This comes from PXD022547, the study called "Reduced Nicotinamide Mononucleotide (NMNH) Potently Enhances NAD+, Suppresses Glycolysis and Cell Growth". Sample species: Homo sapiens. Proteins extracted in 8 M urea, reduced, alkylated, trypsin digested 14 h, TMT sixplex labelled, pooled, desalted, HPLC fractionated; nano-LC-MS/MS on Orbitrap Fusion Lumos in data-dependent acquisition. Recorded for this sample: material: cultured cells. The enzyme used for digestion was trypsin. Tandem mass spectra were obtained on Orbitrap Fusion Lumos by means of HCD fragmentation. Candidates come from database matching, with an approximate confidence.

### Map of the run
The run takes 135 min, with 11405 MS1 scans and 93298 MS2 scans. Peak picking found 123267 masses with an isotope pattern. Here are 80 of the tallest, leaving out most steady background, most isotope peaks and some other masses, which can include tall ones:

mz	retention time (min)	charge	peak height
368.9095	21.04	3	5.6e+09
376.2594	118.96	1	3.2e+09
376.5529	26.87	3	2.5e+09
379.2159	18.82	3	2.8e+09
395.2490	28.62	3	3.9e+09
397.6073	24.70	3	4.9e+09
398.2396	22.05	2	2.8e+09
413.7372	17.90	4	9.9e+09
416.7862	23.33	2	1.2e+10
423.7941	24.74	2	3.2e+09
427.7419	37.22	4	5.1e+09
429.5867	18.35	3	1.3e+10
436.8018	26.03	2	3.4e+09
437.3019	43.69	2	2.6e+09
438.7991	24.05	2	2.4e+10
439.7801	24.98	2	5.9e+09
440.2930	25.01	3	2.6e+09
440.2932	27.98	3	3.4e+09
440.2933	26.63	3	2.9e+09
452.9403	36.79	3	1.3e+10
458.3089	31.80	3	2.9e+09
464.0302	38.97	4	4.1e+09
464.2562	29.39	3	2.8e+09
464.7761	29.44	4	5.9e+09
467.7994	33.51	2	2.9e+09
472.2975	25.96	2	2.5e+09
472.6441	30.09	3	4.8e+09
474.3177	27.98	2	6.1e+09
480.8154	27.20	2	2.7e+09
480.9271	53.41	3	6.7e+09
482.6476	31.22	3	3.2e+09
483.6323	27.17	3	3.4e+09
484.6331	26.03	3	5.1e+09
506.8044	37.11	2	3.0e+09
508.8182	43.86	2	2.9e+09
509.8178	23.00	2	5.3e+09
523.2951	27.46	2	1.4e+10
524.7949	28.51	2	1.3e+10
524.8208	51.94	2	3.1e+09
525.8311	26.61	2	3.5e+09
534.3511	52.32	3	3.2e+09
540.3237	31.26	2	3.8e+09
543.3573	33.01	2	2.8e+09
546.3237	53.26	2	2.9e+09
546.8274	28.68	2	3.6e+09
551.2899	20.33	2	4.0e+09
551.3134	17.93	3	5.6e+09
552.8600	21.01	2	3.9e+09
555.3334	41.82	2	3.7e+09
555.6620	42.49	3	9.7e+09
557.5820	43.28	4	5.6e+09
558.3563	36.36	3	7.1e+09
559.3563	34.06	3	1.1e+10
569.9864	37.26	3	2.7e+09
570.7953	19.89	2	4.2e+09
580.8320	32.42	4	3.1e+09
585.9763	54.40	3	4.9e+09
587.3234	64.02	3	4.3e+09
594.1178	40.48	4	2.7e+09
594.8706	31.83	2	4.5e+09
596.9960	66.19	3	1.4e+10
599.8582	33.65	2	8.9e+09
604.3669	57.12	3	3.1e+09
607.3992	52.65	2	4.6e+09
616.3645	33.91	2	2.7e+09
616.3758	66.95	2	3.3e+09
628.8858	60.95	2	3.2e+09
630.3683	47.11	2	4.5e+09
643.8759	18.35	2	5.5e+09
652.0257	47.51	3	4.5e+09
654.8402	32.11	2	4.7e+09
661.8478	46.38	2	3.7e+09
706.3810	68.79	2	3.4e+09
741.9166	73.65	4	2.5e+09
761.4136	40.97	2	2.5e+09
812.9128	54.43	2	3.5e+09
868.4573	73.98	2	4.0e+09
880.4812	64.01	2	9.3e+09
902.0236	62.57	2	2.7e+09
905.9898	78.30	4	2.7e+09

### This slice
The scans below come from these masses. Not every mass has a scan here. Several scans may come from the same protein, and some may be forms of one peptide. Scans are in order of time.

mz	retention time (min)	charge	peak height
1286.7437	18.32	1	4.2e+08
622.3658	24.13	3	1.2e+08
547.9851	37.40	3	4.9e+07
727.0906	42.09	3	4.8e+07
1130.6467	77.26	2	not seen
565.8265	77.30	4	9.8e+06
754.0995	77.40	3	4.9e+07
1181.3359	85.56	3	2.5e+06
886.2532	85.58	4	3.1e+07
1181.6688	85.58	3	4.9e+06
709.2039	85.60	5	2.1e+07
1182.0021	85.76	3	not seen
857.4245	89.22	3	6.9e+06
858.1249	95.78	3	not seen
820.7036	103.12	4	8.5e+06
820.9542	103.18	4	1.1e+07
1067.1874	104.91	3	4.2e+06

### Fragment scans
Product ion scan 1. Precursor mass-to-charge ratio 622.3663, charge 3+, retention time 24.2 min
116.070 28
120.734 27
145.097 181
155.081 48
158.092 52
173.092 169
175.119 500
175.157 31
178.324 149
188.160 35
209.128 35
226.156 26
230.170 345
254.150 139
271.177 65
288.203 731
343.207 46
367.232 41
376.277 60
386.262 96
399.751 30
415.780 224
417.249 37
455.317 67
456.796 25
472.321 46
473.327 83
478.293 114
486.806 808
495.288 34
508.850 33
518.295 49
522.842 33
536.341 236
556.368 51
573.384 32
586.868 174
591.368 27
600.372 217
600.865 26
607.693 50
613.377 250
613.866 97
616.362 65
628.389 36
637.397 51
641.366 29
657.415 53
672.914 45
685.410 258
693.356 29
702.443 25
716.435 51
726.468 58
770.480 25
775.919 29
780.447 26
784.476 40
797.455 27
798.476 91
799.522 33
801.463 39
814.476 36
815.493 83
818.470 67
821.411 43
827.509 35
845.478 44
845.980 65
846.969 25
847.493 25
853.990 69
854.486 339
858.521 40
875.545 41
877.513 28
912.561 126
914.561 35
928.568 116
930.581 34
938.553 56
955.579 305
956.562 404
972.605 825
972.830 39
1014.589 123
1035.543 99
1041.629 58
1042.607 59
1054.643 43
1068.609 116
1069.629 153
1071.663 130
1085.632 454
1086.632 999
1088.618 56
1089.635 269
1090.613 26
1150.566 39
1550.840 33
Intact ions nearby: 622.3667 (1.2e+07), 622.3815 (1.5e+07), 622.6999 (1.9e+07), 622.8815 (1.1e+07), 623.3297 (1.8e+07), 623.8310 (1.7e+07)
Proposed peptide: [TMT6plex]-KK[TMT6plex]DLTQTASSTAR
Probability: 65%
Lower-ranked matches: K[TMT6plex]K[TMT6plex]DLTQTASSTAR [25%]
Assigned peaks (top candidate):
  175.119 y1
  693.356 y7
  821.411 y8
  1035.543 y10
  1150.566 y11
  415.780 b3 2+
  472.321 b4 2+
  522.842 b5 2+
  586.868 b6 2+
  637.397 b7 2+
  672.914 b8 2+
  716.435 b9 2+
  845.980 b12 2+
  158.092 y1-NH3
  628.389 b7-H2O 2+
  801.463 b11-H2O 2+
  616.362 precursor-H2O 3+
  230.170 cleaved tag

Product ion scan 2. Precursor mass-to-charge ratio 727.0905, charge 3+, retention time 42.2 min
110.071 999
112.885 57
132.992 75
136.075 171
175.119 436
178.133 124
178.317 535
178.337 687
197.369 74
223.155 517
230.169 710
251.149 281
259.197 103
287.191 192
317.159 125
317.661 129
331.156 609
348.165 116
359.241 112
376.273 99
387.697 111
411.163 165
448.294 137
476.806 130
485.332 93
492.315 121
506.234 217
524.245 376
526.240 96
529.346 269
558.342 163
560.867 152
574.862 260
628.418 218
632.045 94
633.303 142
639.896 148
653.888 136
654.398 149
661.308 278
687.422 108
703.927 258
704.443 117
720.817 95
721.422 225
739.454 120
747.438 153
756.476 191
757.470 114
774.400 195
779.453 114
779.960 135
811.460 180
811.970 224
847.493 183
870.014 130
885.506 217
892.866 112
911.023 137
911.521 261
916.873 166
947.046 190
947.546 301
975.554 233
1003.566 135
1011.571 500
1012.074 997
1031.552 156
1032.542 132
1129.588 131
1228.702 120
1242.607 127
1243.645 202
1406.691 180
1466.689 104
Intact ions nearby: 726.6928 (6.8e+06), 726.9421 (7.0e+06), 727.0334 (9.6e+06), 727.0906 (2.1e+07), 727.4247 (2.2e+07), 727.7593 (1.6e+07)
Proposed peptide: [TMT6plex]-GPGPK[TMT6plex]GPVGTVSEAQLAR
Probability: 99%
Assigned peaks:
  175.119 y1
  359.241 y3
  558.342 y5
  774.400 y7
  1031.552 y10
  870.014 y15 2+
  947.046 y17 2+
  287.191 b1
  448.294 b5 2+
  476.806 b6 2+
  574.862 b8 2+
  653.888 b10 2+
  811.460 b13 2+
  911.023 b15 2+
  259.197 a1
  721.422 precursor-NH3 3+
  230.169 cleaved tag
  911.521 b15 2+ iso1
  947.546 y17 2+ iso1

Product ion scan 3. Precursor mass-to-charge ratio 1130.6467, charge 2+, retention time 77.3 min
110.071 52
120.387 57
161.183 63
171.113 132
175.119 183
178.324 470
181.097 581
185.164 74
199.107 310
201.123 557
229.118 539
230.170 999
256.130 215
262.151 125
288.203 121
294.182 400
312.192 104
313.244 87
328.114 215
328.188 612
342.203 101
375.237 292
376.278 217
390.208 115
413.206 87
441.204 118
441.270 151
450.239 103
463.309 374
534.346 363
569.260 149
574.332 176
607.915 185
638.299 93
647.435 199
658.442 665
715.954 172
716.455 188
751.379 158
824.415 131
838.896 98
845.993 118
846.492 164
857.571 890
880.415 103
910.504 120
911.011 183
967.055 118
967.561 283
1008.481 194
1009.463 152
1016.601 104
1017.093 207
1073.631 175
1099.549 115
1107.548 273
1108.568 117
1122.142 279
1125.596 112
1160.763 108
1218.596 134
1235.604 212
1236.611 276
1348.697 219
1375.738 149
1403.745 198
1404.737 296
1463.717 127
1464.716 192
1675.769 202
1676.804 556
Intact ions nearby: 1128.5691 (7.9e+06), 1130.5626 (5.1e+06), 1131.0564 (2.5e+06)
Proposed peptide: DIVIEMEDTK[TMT6plex]PLLASK[TMT6plex]
Probability: 99%
Assigned peaks:
  376.278 y1
  463.309 y2
  534.346 y3
  647.435 y4
  857.571 y6
  658.442 y8 2+
  715.954 y9 2+
  845.993 y11 2+
  910.504 y12 2+
  967.055 y13 2+
  1016.601 y14 2+
  229.118 b2
  328.188 b3
  441.270 b4
  1403.745 b10
  201.123 a2
  1375.738 a10
  1122.142 precursor-NH3 2+
  342.203 VIE internal
  230.170 cleaved tag
  716.455 y9 2+ iso1
  846.492 y11 2+ iso1
  911.011 y12 2+ iso1
  1404.737 b10 iso1

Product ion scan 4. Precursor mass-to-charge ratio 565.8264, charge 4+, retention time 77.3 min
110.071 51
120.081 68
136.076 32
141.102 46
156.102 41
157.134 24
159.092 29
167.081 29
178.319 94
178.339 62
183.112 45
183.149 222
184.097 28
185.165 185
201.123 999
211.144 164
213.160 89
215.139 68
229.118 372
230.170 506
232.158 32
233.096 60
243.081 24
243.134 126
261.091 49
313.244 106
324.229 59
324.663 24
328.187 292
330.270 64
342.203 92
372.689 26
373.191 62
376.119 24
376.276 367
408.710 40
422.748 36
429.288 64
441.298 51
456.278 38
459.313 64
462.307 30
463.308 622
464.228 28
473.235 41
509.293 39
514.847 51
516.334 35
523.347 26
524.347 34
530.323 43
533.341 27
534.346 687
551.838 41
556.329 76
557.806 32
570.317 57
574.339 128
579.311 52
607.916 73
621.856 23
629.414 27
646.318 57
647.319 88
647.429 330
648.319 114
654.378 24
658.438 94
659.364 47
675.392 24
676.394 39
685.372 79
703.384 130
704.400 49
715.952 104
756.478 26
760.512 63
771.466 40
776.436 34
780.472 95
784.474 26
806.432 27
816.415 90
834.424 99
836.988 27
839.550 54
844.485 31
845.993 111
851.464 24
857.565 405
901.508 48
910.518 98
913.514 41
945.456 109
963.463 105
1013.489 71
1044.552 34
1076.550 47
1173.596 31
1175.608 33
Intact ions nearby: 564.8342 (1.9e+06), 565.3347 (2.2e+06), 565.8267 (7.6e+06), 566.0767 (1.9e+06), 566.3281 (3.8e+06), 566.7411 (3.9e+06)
Same neutral mass as scan 3, in a different charge state and at about the same time. Shared peaks include that scan's y2, y3, y4, y6, y8 2+, y9 2+, y11 2+ and y12 2+.
Proposed peptide: DIVIEMEDTK[TMT6plex]PLLASK[TMT6plex]
Probability: 99%
Assigned peaks:
  376.276 y1
  463.308 y2
  232.158 y2 2+
  534.346 y3
  647.429 y4
  760.512 y5
  857.565 y6
  429.288 y6 2+
  607.916 y7 2+
  658.438 y8 2+
  715.952 y9 2+
  780.472 y10 2+
  845.993 y11 2+
  910.518 y12 2+
  229.118 b2
  328.187 b3
  570.317 b5
  516.334 y3-H2O
  629.414 y4-H2O
  839.550 y6-H2O
  771.466 y10-H2O 2+
  836.988 y11-H2O 2+
  901.508 y12-H2O 2+
  201.123 a2
  183.149 PL-CO internal
  185.165 IV-CO internal
  211.144 PL internal
  213.160 IV internal
  215.139 IE-CO internal
  233.096 EM-CO internal
  243.081 EM-H2O internal
  243.134 IE internal
  261.091 EM internal
  324.229 PLL internal
  342.203 VIE internal
  376.119 MED internal
  459.313 TK[TMT6plex] internal
  556.329 DTK[TMT6plex]-H2O internal
  574.339 DTK[TMT6plex] internal
  703.384 EDTK[TMT6plex] internal
  230.170 cleaved tag

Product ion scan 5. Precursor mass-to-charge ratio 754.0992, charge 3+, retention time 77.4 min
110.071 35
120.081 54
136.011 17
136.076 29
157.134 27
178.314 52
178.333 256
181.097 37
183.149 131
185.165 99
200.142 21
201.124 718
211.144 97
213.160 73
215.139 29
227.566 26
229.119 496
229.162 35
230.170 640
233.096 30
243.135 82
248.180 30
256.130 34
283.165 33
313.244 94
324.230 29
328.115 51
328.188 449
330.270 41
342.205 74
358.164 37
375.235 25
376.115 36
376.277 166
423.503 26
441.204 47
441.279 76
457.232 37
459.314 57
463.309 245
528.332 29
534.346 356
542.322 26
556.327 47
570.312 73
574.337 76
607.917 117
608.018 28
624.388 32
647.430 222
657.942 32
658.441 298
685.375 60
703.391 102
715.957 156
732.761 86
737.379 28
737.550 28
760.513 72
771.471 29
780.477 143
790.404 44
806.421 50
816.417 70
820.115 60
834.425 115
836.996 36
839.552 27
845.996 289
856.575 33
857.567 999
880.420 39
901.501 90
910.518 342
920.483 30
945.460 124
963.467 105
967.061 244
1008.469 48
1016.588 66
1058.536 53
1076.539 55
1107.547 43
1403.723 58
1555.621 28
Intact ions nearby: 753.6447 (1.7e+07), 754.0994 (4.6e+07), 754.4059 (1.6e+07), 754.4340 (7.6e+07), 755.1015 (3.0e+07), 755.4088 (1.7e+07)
Same neutral mass as scan 4, at another charge and at about the same time. The peaks in common include that scan's y5, y6, y7 2+, y8 2+, y9 2+, y10 2+, y11 2+ and y12 2+.
Proposed peptide: DIVIEMEDTK[TMT6plex]PLLASK[TMT6plex]
Probability: 99%
Assigned peaks:
  376.277 y1
  463.309 y2
  534.346 y3
  647.430 y4
  760.513 y5
  857.567 y6
  607.917 y7 2+
  658.441 y8 2+
  715.957 y9 2+
  780.477 y10 2+
  845.996 y11 2+
  910.518 y12 2+
  967.061 y13 2+
  1016.588 y14 2+
  229.119 b2
  328.188 b3
  570.312 b5
  1403.723 b10
  839.552 y6-H2O
  771.471 y10-H2O 2+
  836.996 y11-H2O 2+
  201.124 a2
  542.322 a5
  183.149 PL-CO internal
  185.165 IV-CO internal
  211.144 PL internal
  213.160 IV internal
  215.139 IE-CO internal
  243.135 IE internal
  324.230 PLL internal
  342.205 VIE internal
  376.115 MED internal
  459.314 TK[TMT6plex] internal
  556.327 DTK[TMT6plex]-H2O internal
  574.337 DTK[TMT6plex] internal
  230.170 cleaved tag

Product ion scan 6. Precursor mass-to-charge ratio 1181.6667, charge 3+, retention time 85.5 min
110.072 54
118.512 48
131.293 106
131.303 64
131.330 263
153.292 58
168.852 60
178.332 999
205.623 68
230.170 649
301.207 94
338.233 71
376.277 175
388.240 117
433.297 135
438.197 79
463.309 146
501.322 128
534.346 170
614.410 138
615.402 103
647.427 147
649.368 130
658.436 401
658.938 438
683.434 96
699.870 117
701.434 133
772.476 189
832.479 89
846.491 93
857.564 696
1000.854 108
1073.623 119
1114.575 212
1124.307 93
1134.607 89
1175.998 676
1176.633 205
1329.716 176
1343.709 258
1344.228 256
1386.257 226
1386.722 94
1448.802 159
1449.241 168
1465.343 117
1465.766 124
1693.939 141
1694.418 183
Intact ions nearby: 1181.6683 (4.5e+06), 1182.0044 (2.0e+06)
Proposed peptide: not identified

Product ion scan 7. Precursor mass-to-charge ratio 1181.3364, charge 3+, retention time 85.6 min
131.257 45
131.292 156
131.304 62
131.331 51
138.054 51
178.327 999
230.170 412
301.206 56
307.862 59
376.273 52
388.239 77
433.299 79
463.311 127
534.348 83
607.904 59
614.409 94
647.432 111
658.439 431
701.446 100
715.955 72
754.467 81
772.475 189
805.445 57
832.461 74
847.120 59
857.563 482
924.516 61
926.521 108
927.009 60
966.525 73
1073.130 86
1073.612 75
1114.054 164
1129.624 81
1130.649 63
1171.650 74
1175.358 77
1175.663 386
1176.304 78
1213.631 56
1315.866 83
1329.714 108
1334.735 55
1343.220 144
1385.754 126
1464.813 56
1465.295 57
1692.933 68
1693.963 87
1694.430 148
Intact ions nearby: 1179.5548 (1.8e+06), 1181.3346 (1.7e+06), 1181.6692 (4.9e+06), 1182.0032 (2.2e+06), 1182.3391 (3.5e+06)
Compared with scan 3, this peptide measures about 1281.71 Da heavier. Recurring here: that scan's y1, y2, y3, y4, y6, y8 2+ and y9 2+.
Proposed peptide: [TMT6plex]-ASLLSAPPC[Carbamidomethyl]RDIVIEMEDTK[TMT6plex]PLLASK[TMT6plex]
Probability: 99%
Assigned peaks:
  376.273 y1
  463.311 y2
  534.348 y3
  647.432 y4
  857.563 y6
  607.904 y7 2+
  1315.866 y8
  658.439 y8 2+
  715.955 y9 2+
  1073.130 y15 2+
  1130.649 y16 2+
  1385.754 y20 2+
  1464.813 y22 2+
  301.206 b1
  388.239 b2
  614.409 b4
  701.446 b5
  772.475 b6
  805.445 b13 2+
  926.521 b15 2+
  1114.054 b18 2+
  1343.220 b20 2+
  754.467 b6-H2O
  1175.663 precursor-NH3 3+
  230.170 cleaved tag

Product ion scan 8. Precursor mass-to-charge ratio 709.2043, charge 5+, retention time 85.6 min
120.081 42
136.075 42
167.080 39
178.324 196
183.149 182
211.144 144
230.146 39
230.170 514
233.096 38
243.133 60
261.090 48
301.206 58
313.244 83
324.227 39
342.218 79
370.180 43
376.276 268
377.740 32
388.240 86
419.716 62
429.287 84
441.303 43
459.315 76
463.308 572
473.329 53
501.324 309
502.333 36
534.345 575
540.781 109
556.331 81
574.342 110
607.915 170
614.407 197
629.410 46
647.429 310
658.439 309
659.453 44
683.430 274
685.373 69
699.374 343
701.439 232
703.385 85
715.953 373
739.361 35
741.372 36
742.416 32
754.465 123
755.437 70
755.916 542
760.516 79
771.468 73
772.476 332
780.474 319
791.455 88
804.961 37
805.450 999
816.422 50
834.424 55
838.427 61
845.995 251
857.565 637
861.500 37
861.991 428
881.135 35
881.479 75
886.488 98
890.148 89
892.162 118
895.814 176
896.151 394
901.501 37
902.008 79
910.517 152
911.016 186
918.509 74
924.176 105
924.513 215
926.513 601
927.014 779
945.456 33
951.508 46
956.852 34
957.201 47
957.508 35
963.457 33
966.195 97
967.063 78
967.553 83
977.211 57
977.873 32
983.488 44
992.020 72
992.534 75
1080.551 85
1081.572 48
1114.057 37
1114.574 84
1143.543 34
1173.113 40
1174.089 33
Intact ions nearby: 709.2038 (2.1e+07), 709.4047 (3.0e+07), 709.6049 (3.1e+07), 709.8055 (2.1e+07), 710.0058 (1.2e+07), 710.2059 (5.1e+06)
Same neutral mass as scan 7, in a different charge state and at about the same time. The peaks in common include that scan's y1, y2, y3, y4, y6, y7 2+, y8 2+ and y9 2+.
Proposed peptide: [TMT6plex]-ASLLSAPPC[Carbamidomethyl]RDIVIEMEDTK[TMT6plex]PLLASK[TMT6plex]
Probability: 99%
Assigned peaks:
  376.276 y1
  463.308 y2
  534.345 y3
  647.429 y4
  760.516 y5
  857.565 y6
  429.287 y6 2+
  607.915 y7 2+
  658.439 y8 2+
  715.953 y9 2+
  780.474 y10 2+
  845.995 y11 2+
  910.517 y12 2+
  967.063 y13 2+
  924.176 y20 3+
  301.206 b1
  388.240 b2
  501.324 b3
  614.407 b4
  701.439 b5
  772.476 b6
  699.374 b11 2+
  755.916 b12 2+
  805.450 b13 2+
  861.991 b14 2+
  926.513 b15 2+
  895.814 b20 3+
  771.468 y10-H2O 2+
  902.008 y12-NH3 2+
  683.430 b5-H2O
  754.465 b6-H2O
  473.329 a3
  183.149 PL-CO internal
  211.144 PL internal
  233.096 EM-CO internal
  243.133 IE internal
  261.090 EM internal
  324.227 PLL internal
  441.303 TK[TMT6plex]-H2O internal
  459.315 TK[TMT6plex] internal
  556.331 DTK[TMT6plex]-H2O internal
  574.342 DTK[TMT6plex] internal
  703.385 EDTK[TMT6plex] internal
  741.372 PC[Carbamidomethyl]RDIV internal
  230.170 cleaved tag
  896.151 b20 3+ iso1
  911.016 y12 2+ iso1
  924.513 y20 3+ iso1
  927.014 b15 2+ iso1

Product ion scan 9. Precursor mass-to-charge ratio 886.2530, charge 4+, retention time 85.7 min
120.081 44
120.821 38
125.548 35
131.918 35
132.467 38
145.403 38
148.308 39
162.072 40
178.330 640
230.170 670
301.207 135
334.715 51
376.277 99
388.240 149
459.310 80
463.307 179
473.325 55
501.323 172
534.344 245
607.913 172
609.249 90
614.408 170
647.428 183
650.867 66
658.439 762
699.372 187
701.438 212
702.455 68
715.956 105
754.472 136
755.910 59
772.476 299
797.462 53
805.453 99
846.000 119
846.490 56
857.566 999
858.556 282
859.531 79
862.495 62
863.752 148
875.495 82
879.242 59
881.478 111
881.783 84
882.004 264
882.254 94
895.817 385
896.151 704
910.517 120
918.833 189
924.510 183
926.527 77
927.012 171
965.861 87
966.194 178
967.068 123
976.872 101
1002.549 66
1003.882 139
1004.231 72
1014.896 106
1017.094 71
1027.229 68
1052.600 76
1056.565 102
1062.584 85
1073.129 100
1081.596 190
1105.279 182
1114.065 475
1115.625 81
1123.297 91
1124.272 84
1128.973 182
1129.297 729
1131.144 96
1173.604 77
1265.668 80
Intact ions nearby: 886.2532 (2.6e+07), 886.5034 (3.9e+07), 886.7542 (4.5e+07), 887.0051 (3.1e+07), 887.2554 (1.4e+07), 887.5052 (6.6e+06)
The same neutral mass as scan 8, in a different charge state and at about the same time. Recurring here: that scan's y4, y6, y7 2+, y8 2+, y9 2+, y11 2+, y12 2+ and y13 2+.
Proposed peptide: [TMT6plex]-ASLLSAPPC[Carbamidomethyl]RDIVIEMEDTK[TMT6plex]PLLASK[TMT6plex]
Probability: 99%
Assigned peaks:
  376.277 y1
  463.307 y2
  534.344 y3
  647.428 y4
  857.566 y6
  607.913 y7 2+
  658.439 y8 2+
  715.956 y9 2+
  846.000 y11 2+
  910.517 y12 2+
  967.068 y13 2+
  1073.129 y15 2+
  976.872 y22 3+
  301.207 b1
  388.240 b2
  501.323 b3
  614.408 b4
  701.438 b5
  772.476 b6
  699.372 b11 2+
  755.910 b12 2+
  805.453 b13 2+
  926.527 b15 2+
  1056.565 b17 2+
  1114.065 b18 2+
  895.817 b20 3+
  965.861 b22 3+
  1027.229 b24 3+
  754.472 b6-H2O
  1265.668 b10-NH3
  473.325 a3
  882.004 precursor-NH3 4+
  459.310 TK[TMT6plex] internal
  230.170 cleaved tag
  882.254 precursor-NH3 4+ iso1
  896.151 b20 3+ iso1
  966.194 b22 3+ iso1

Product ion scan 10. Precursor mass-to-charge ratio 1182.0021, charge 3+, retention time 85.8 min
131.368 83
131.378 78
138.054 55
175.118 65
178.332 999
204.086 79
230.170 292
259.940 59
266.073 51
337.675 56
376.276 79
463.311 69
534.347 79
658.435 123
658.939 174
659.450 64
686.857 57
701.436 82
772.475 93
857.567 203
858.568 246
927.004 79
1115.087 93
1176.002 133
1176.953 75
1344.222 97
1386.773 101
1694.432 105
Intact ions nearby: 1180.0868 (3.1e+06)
Proposed peptide: [TMT6plex]-ASLLSAPPC[Carbamidomethyl]RDIVIEMEDTK[TMT6plex]PLLASK[TMT6plex] picked at isotope +2
Probability: 90%
Assigned peaks:
  376.276 y1
  463.311 y2
  534.347 y3
  857.567 y6
  658.435 y8 2+
  701.436 b5
  772.475 b6
  230.170 cleaved tag
  658.939 y8 2+ iso1
  858.568 y6 iso1

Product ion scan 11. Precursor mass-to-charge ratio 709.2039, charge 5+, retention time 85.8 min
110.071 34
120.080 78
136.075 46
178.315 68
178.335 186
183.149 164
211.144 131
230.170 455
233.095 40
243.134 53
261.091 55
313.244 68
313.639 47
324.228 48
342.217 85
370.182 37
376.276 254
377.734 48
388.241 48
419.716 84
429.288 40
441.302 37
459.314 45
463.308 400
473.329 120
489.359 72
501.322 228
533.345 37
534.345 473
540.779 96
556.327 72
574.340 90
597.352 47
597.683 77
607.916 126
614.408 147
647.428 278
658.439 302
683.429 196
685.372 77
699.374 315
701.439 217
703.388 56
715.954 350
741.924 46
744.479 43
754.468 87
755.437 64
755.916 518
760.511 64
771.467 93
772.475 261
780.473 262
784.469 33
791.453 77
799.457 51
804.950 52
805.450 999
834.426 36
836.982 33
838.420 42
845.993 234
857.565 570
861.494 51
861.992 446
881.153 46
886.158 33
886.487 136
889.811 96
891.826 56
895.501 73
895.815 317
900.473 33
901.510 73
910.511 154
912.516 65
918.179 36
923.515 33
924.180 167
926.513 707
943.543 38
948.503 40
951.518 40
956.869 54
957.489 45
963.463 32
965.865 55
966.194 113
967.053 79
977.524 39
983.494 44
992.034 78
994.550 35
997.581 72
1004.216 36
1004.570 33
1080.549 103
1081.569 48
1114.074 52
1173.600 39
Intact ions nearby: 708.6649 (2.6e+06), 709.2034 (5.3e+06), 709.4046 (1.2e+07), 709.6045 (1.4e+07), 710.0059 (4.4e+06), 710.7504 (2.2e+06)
Same neutral mass as scan 9, in a different charge state and at about the same time. The peaks in common include that scan's y4, y6, y7 2+, y8 2+, y9 2+, y11 2+, y12 2+ and y13 2+.
Proposed peptide: [TMT6plex]-ASLLSAPPC[Carbamidomethyl]RDIVIEMEDTK[TMT6plex]PLLASK[TMT6plex]
Probability: 99%
Assigned peaks:
  376.276 y1
  463.308 y2
  534.345 y3
  647.428 y4
  760.511 y5
  857.565 y6
  429.288 y6 2+
  607.916 y7 2+
  658.439 y8 2+
  715.954 y9 2+
  780.473 y10 2+
  845.993 y11 2+
  910.511 y12 2+
  967.053 y13 2+
  891.826 y19 3+
  924.180 y20 3+
  388.241 b2
  501.322 b3
  614.408 b4
  701.439 b5
  772.475 b6
  699.374 b11 2+
  755.916 b12 2+
  805.450 b13 2+
  861.992 b14 2+
  926.513 b15 2+
  992.034 b16 2+
  1114.074 b18 2+
  895.815 b20 3+
  965.865 b22 3+
  771.467 y10-H2O 2+
  836.982 y11-H2O 2+
  901.510 y12-H2O 2+
  683.429 b5-H2O
  754.468 b6-H2O
  473.329 a3
  744.479 a6
  183.149 PL-CO internal
  211.144 PL internal
  233.095 EM-CO internal
  243.134 IE internal
  261.091 EM internal
  324.228 PLL internal
  441.302 TK[TMT6plex]-H2O internal
  459.314 TK[TMT6plex] internal
  556.327 DTK[TMT6plex]-H2O internal
  574.340 DTK[TMT6plex] internal
  230.170 cleaved tag
  966.194 b22 3+ iso1

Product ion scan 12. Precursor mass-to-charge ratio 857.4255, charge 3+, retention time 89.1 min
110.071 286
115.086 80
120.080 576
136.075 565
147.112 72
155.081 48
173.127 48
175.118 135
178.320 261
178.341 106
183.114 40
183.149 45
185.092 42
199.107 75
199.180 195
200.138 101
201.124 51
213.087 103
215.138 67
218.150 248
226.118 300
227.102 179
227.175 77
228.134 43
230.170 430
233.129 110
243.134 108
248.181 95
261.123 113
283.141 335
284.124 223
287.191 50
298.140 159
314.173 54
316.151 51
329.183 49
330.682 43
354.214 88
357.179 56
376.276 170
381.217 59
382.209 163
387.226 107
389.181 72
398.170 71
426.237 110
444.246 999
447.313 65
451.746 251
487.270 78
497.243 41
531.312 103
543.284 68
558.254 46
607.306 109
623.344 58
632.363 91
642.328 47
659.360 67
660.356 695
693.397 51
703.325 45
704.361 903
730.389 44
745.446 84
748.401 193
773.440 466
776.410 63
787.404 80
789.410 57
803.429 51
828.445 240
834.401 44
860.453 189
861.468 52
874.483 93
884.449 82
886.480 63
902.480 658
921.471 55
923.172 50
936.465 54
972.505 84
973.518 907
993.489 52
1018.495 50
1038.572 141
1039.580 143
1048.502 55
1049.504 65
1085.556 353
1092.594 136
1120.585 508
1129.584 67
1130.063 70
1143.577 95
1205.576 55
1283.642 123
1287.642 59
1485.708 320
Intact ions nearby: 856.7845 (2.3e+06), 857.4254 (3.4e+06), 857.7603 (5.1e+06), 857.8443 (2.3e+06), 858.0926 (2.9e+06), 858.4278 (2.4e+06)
Proposed peptide: no reliable match

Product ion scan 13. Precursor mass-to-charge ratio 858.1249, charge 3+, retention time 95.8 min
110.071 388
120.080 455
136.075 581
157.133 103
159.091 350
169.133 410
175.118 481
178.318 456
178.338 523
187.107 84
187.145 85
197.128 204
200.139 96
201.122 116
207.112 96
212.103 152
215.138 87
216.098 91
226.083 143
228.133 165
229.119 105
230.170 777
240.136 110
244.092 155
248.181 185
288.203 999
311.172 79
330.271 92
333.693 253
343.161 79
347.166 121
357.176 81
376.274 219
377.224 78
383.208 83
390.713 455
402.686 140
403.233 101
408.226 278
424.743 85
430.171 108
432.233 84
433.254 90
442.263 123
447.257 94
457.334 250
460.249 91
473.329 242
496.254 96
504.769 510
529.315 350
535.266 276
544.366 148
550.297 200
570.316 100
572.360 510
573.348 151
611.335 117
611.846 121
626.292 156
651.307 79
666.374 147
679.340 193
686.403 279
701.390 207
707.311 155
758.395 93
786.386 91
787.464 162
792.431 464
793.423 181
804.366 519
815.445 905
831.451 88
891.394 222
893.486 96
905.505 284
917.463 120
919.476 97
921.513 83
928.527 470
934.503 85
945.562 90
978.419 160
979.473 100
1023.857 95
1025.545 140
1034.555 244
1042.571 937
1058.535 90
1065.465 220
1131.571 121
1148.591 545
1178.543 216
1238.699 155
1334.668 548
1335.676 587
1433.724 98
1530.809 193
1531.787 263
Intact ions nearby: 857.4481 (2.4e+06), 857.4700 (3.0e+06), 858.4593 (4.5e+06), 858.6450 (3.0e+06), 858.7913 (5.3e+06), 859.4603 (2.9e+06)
Proposed peptide: K[TMT6plex]VDNELNPVWNEILEFDLR
Probability: 99%
Assigned peaks:
  175.118 y1
  288.203 y2
  403.233 y3
  550.297 y4
  679.340 y5
  792.431 y6
  905.505 y7
  1034.555 y8
  1148.591 y9
  1334.668 y10
  1433.724 y11
  1530.809 y12
  457.334 b2
  572.360 b3
  686.403 b4
  815.445 b5
  408.226 b5 2+
  928.527 b6
  1042.571 b7
  570.316 b8 2+
  1238.699 b9
  1131.571 y9-NH3
  1025.545 b7-NH3
  611.335 b9-NH3 2+
  330.271 a1
  544.366 a3
  169.133 PV-CO internal
  197.128 PV internal
  200.139 LN-CO internal
  201.122 DL-CO internal
  212.103 NP internal
  216.098 NE-CO internal
  226.083 NE-H2O internal
  228.133 LN internal
  229.119 DL internal
  244.092 NE internal
  311.172 NPV internal
  357.176 NEL internal
  383.208 PVW internal
  430.171 WNE internal
  626.292 PVWNE internal
  120.080 immonium F
  159.091 immonium W
  230.170 cleaved tag
  1335.676 y10 iso1

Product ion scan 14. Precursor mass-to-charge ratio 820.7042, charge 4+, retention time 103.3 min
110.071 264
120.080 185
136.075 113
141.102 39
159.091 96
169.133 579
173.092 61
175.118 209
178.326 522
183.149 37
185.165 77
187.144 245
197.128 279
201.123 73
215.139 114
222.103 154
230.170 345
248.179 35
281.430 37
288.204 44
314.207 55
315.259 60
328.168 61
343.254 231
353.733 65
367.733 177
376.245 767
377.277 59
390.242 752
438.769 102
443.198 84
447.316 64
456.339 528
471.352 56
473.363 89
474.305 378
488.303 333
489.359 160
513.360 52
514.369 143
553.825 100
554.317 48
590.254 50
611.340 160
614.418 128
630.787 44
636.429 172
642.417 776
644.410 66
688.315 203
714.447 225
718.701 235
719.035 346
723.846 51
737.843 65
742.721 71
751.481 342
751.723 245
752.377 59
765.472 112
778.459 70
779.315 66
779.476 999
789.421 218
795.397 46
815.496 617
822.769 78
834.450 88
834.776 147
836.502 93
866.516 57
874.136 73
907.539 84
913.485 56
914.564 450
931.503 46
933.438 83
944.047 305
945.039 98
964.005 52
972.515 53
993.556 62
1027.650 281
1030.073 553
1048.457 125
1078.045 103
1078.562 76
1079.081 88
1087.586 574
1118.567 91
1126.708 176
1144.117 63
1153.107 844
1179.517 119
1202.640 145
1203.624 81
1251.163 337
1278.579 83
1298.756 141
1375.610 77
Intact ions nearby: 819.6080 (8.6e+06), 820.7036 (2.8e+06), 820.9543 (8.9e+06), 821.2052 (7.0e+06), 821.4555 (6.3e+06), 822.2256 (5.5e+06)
Proposed peptide: [TMT6plex]-LLWHPVMN[Deamidated]GDK[TMT6plex]AC[Carbamidomethyl]GDVLVTAELILR
Probability: 99%
Assigned peaks:
  175.118 y1
  288.204 y2
  514.369 y4
  714.447 y6
  815.496 y7
  914.564 y8
  1027.650 y9
  1126.708 y10
  1298.756 y12
  944.047 y15 2+
  1030.073 y17 2+
  1087.586 y18 2+
  1153.107 y19 2+
  1202.640 y20 2+
  1251.163 y21 2+
  834.450 y21 3+
  343.254 b1
  456.339 b2
  642.417 b3
  779.476 b4
  390.242 b4 2+
  438.769 b5 2+
  488.303 b6 2+
  553.825 b7 2+
  611.340 b8 2+
  718.701 b15 3+
  751.723 b16 3+
  789.421 b17 3+
  1079.081 y18-NH3 2+
  1144.117 y19-H2O 2+
  1118.567 b16-NH3 2+
  315.259 a1
  614.418 a3
  751.481 a4
  169.133 PV-CO internal
  173.092 TA internal
  197.128 PV internal
  201.123 VT internal
  314.207 LVT internal
  328.168 PVM internal
  443.198 PVMN[Deamidated] internal
  110.071 immonium H
  159.091 immonium W
  230.170 cleaved tag
  719.035 b15 3+ iso1

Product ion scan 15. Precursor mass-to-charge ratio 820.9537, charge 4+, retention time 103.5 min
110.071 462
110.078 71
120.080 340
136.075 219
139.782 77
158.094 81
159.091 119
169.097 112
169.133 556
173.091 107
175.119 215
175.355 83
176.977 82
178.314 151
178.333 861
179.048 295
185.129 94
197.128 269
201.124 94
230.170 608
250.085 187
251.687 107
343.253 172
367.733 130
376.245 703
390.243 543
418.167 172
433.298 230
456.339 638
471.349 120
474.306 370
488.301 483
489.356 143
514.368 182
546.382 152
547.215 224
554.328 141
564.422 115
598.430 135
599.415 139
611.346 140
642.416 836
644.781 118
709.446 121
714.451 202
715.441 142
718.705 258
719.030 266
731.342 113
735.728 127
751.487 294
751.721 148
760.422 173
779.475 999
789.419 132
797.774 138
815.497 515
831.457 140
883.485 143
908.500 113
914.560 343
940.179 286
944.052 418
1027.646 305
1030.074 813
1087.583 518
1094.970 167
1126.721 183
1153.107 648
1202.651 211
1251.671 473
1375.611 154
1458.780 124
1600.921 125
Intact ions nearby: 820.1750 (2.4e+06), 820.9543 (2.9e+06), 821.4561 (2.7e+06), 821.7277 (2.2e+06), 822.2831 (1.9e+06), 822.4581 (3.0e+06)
Proposed peptide: [TMT6plex]-LLWHPVMN[Deamidated]GDK[TMT6plex]AC[Carbamidomethyl]GDVLVTAELILR picked at isotope +1
Probability: 90%
Assigned peaks:
  175.119 y1
  514.368 y4
  714.451 y6
  815.497 y7
  914.560 y8
  1027.646 y9
  1126.721 y10
  1458.780 y13
  944.052 y15 2+
  1030.074 y17 2+
  1087.583 y18 2+
  1153.107 y19 2+
  1202.651 y20 2+
  343.253 b1
  456.339 b2
  642.416 b3
  779.475 b4
  390.243 b4 2+
  488.301 b6 2+
  611.346 b8 2+
  718.705 b15 3+
  751.721 b16 3+
  789.419 b17 3+
  158.094 y1-NH3
  169.133 PV-CO internal
  173.091 TA internal
  197.128 PV internal
  201.124 VT internal
  110.071 immonium H
  159.091 immonium W
  230.170 cleaved tag

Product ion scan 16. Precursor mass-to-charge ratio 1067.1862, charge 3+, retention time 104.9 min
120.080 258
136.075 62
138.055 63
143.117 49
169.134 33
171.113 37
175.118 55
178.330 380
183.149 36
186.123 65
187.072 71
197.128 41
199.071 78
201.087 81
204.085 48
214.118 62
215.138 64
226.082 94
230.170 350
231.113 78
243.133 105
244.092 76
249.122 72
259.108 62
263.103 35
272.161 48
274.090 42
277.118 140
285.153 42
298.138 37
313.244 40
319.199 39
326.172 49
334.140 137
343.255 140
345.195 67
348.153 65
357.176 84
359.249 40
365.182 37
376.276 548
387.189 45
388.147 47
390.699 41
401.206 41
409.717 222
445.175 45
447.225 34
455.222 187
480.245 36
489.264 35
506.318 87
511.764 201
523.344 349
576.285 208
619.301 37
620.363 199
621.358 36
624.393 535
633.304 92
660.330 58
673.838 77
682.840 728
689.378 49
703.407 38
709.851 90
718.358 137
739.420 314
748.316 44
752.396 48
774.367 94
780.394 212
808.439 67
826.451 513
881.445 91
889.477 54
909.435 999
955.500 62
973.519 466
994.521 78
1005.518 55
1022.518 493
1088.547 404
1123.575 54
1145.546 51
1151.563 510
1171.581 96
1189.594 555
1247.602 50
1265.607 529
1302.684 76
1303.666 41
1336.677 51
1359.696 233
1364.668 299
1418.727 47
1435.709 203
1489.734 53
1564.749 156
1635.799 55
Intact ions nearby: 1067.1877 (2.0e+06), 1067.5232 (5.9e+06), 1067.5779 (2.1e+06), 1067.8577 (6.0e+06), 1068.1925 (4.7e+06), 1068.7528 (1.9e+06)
Proposed peptide: [TMT6plex]-IYNC[Carbamidomethyl]ELENVAEFEGLTDFSDTFK[TMT6plex]
Probability: 99%
Assigned peaks:
  376.276 y1
  523.344 y2
  624.393 y3
  739.420 y4
  826.451 y5
  973.519 y6
  1088.547 y7
  1189.594 y8
  1302.684 y9
  1359.696 y10
  1635.799 y12
  343.255 b1
  506.318 b2
  620.363 b3
  780.394 b4
  909.435 b5
  1022.518 b6
  1151.563 b7
  1265.607 b8
  1364.668 b9
  1435.709 b10
  1564.749 b11
  359.249 y1-NH3
  808.439 y5-H2O
  1171.581 y8-H2O
  1247.602 b8-H2O
  752.396 a4
  881.445 a5
  994.521 a6
  1336.677 a9
  143.117 VA-CO internal
  171.113 VA internal
  186.123 NV-CO internal
  187.072 EG internal
  197.128 LT-H2O internal
  201.087 AE internal
  214.118 NV internal
  215.138 LT internal
  226.082 EN-H2O internal
  231.113 TF-H2O internal
  243.133 EL internal
  244.092 EN internal
  249.122 TF internal
  259.108 EF-H2O internal
  263.103 DF internal
  272.161 GLT internal
  277.118 EF internal
  334.140 FEG internal
  348.153 AEF internal
  357.176 LEN internal
  387.189 GLTD internal
  401.206 EGLT internal
  447.225 VAEF internal
  120.080 immonium F
  136.075 immonium Y
  230.170 cleaved tag

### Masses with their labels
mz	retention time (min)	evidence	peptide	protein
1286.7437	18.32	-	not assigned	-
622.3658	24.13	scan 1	[TMT6plex]-KK[TMT6plex]DLTQTASSTAR (site uncertain)	MYOF
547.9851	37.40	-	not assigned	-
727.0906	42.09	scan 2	[TMT6plex]-GPGPK[TMT6plex]GPVGTVSEAQLAR	MYOF
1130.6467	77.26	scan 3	DIVIEMEDTK[TMT6plex]PLLASK[TMT6plex]	MYOF
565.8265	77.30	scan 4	DIVIEMEDTK[TMT6plex]PLLASK[TMT6plex]	MYOF
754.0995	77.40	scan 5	DIVIEMEDTK[TMT6plex]PLLASK[TMT6plex]	MYOF
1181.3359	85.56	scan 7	[TMT6plex]-ASLLSAPPC[Carbamidomethyl]RDIVIEMEDTK[TMT6plex]PLLASK[TMT6plex]	MYOF
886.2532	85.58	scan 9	[TMT6plex]-ASLLSAPPC[Carbamidomethyl]RDIVIEMEDTK[TMT6plex]PLLASK[TMT6plex]	MYOF
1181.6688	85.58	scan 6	not assigned	-
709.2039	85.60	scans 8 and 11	[TMT6plex]-ASLLSAPPC[Carbamidomethyl]RDIVIEMEDTK[TMT6plex]PLLASK[TMT6plex]	MYOF
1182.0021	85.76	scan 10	[TMT6plex]-ASLLSAPPC[Carbamidomethyl]RDIVIEMEDTK[TMT6plex]PLLASK[TMT6plex] picked at isotope +2	MYOF
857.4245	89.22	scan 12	not assigned	-
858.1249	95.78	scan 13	K[TMT6plex]VDNELNPVWNEILEFDLR	MYOF
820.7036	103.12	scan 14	[TMT6plex]-LLWHPVMN[Deamidated]GDK[TMT6plex]AC[Carbamidomethyl]GDVLVTAELILR	MYOF
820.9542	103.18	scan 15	[TMT6plex]-LLWHPVMN[Deamidated]GDK[TMT6plex]AC[Carbamidomethyl]GDVLVTAELILR picked at isotope +1	MYOF
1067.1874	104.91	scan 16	[TMT6plex]-IYNC[Carbamidomethyl]ELENVAEFEGLTDFSDTFK[TMT6plex]	MYOF

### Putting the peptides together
- Scans 1, 2, 3, 4, 5, 7, 8, 9, 10, 11, 13, 14, 15 and 16: 7 peptides of Myoferlin (MYOF, Q9NZM1). These scans cover residues 37-55, 163-180, 1028-1040, 1248-1272, 1417-1442 and 1480-1502 of its 2061 residues.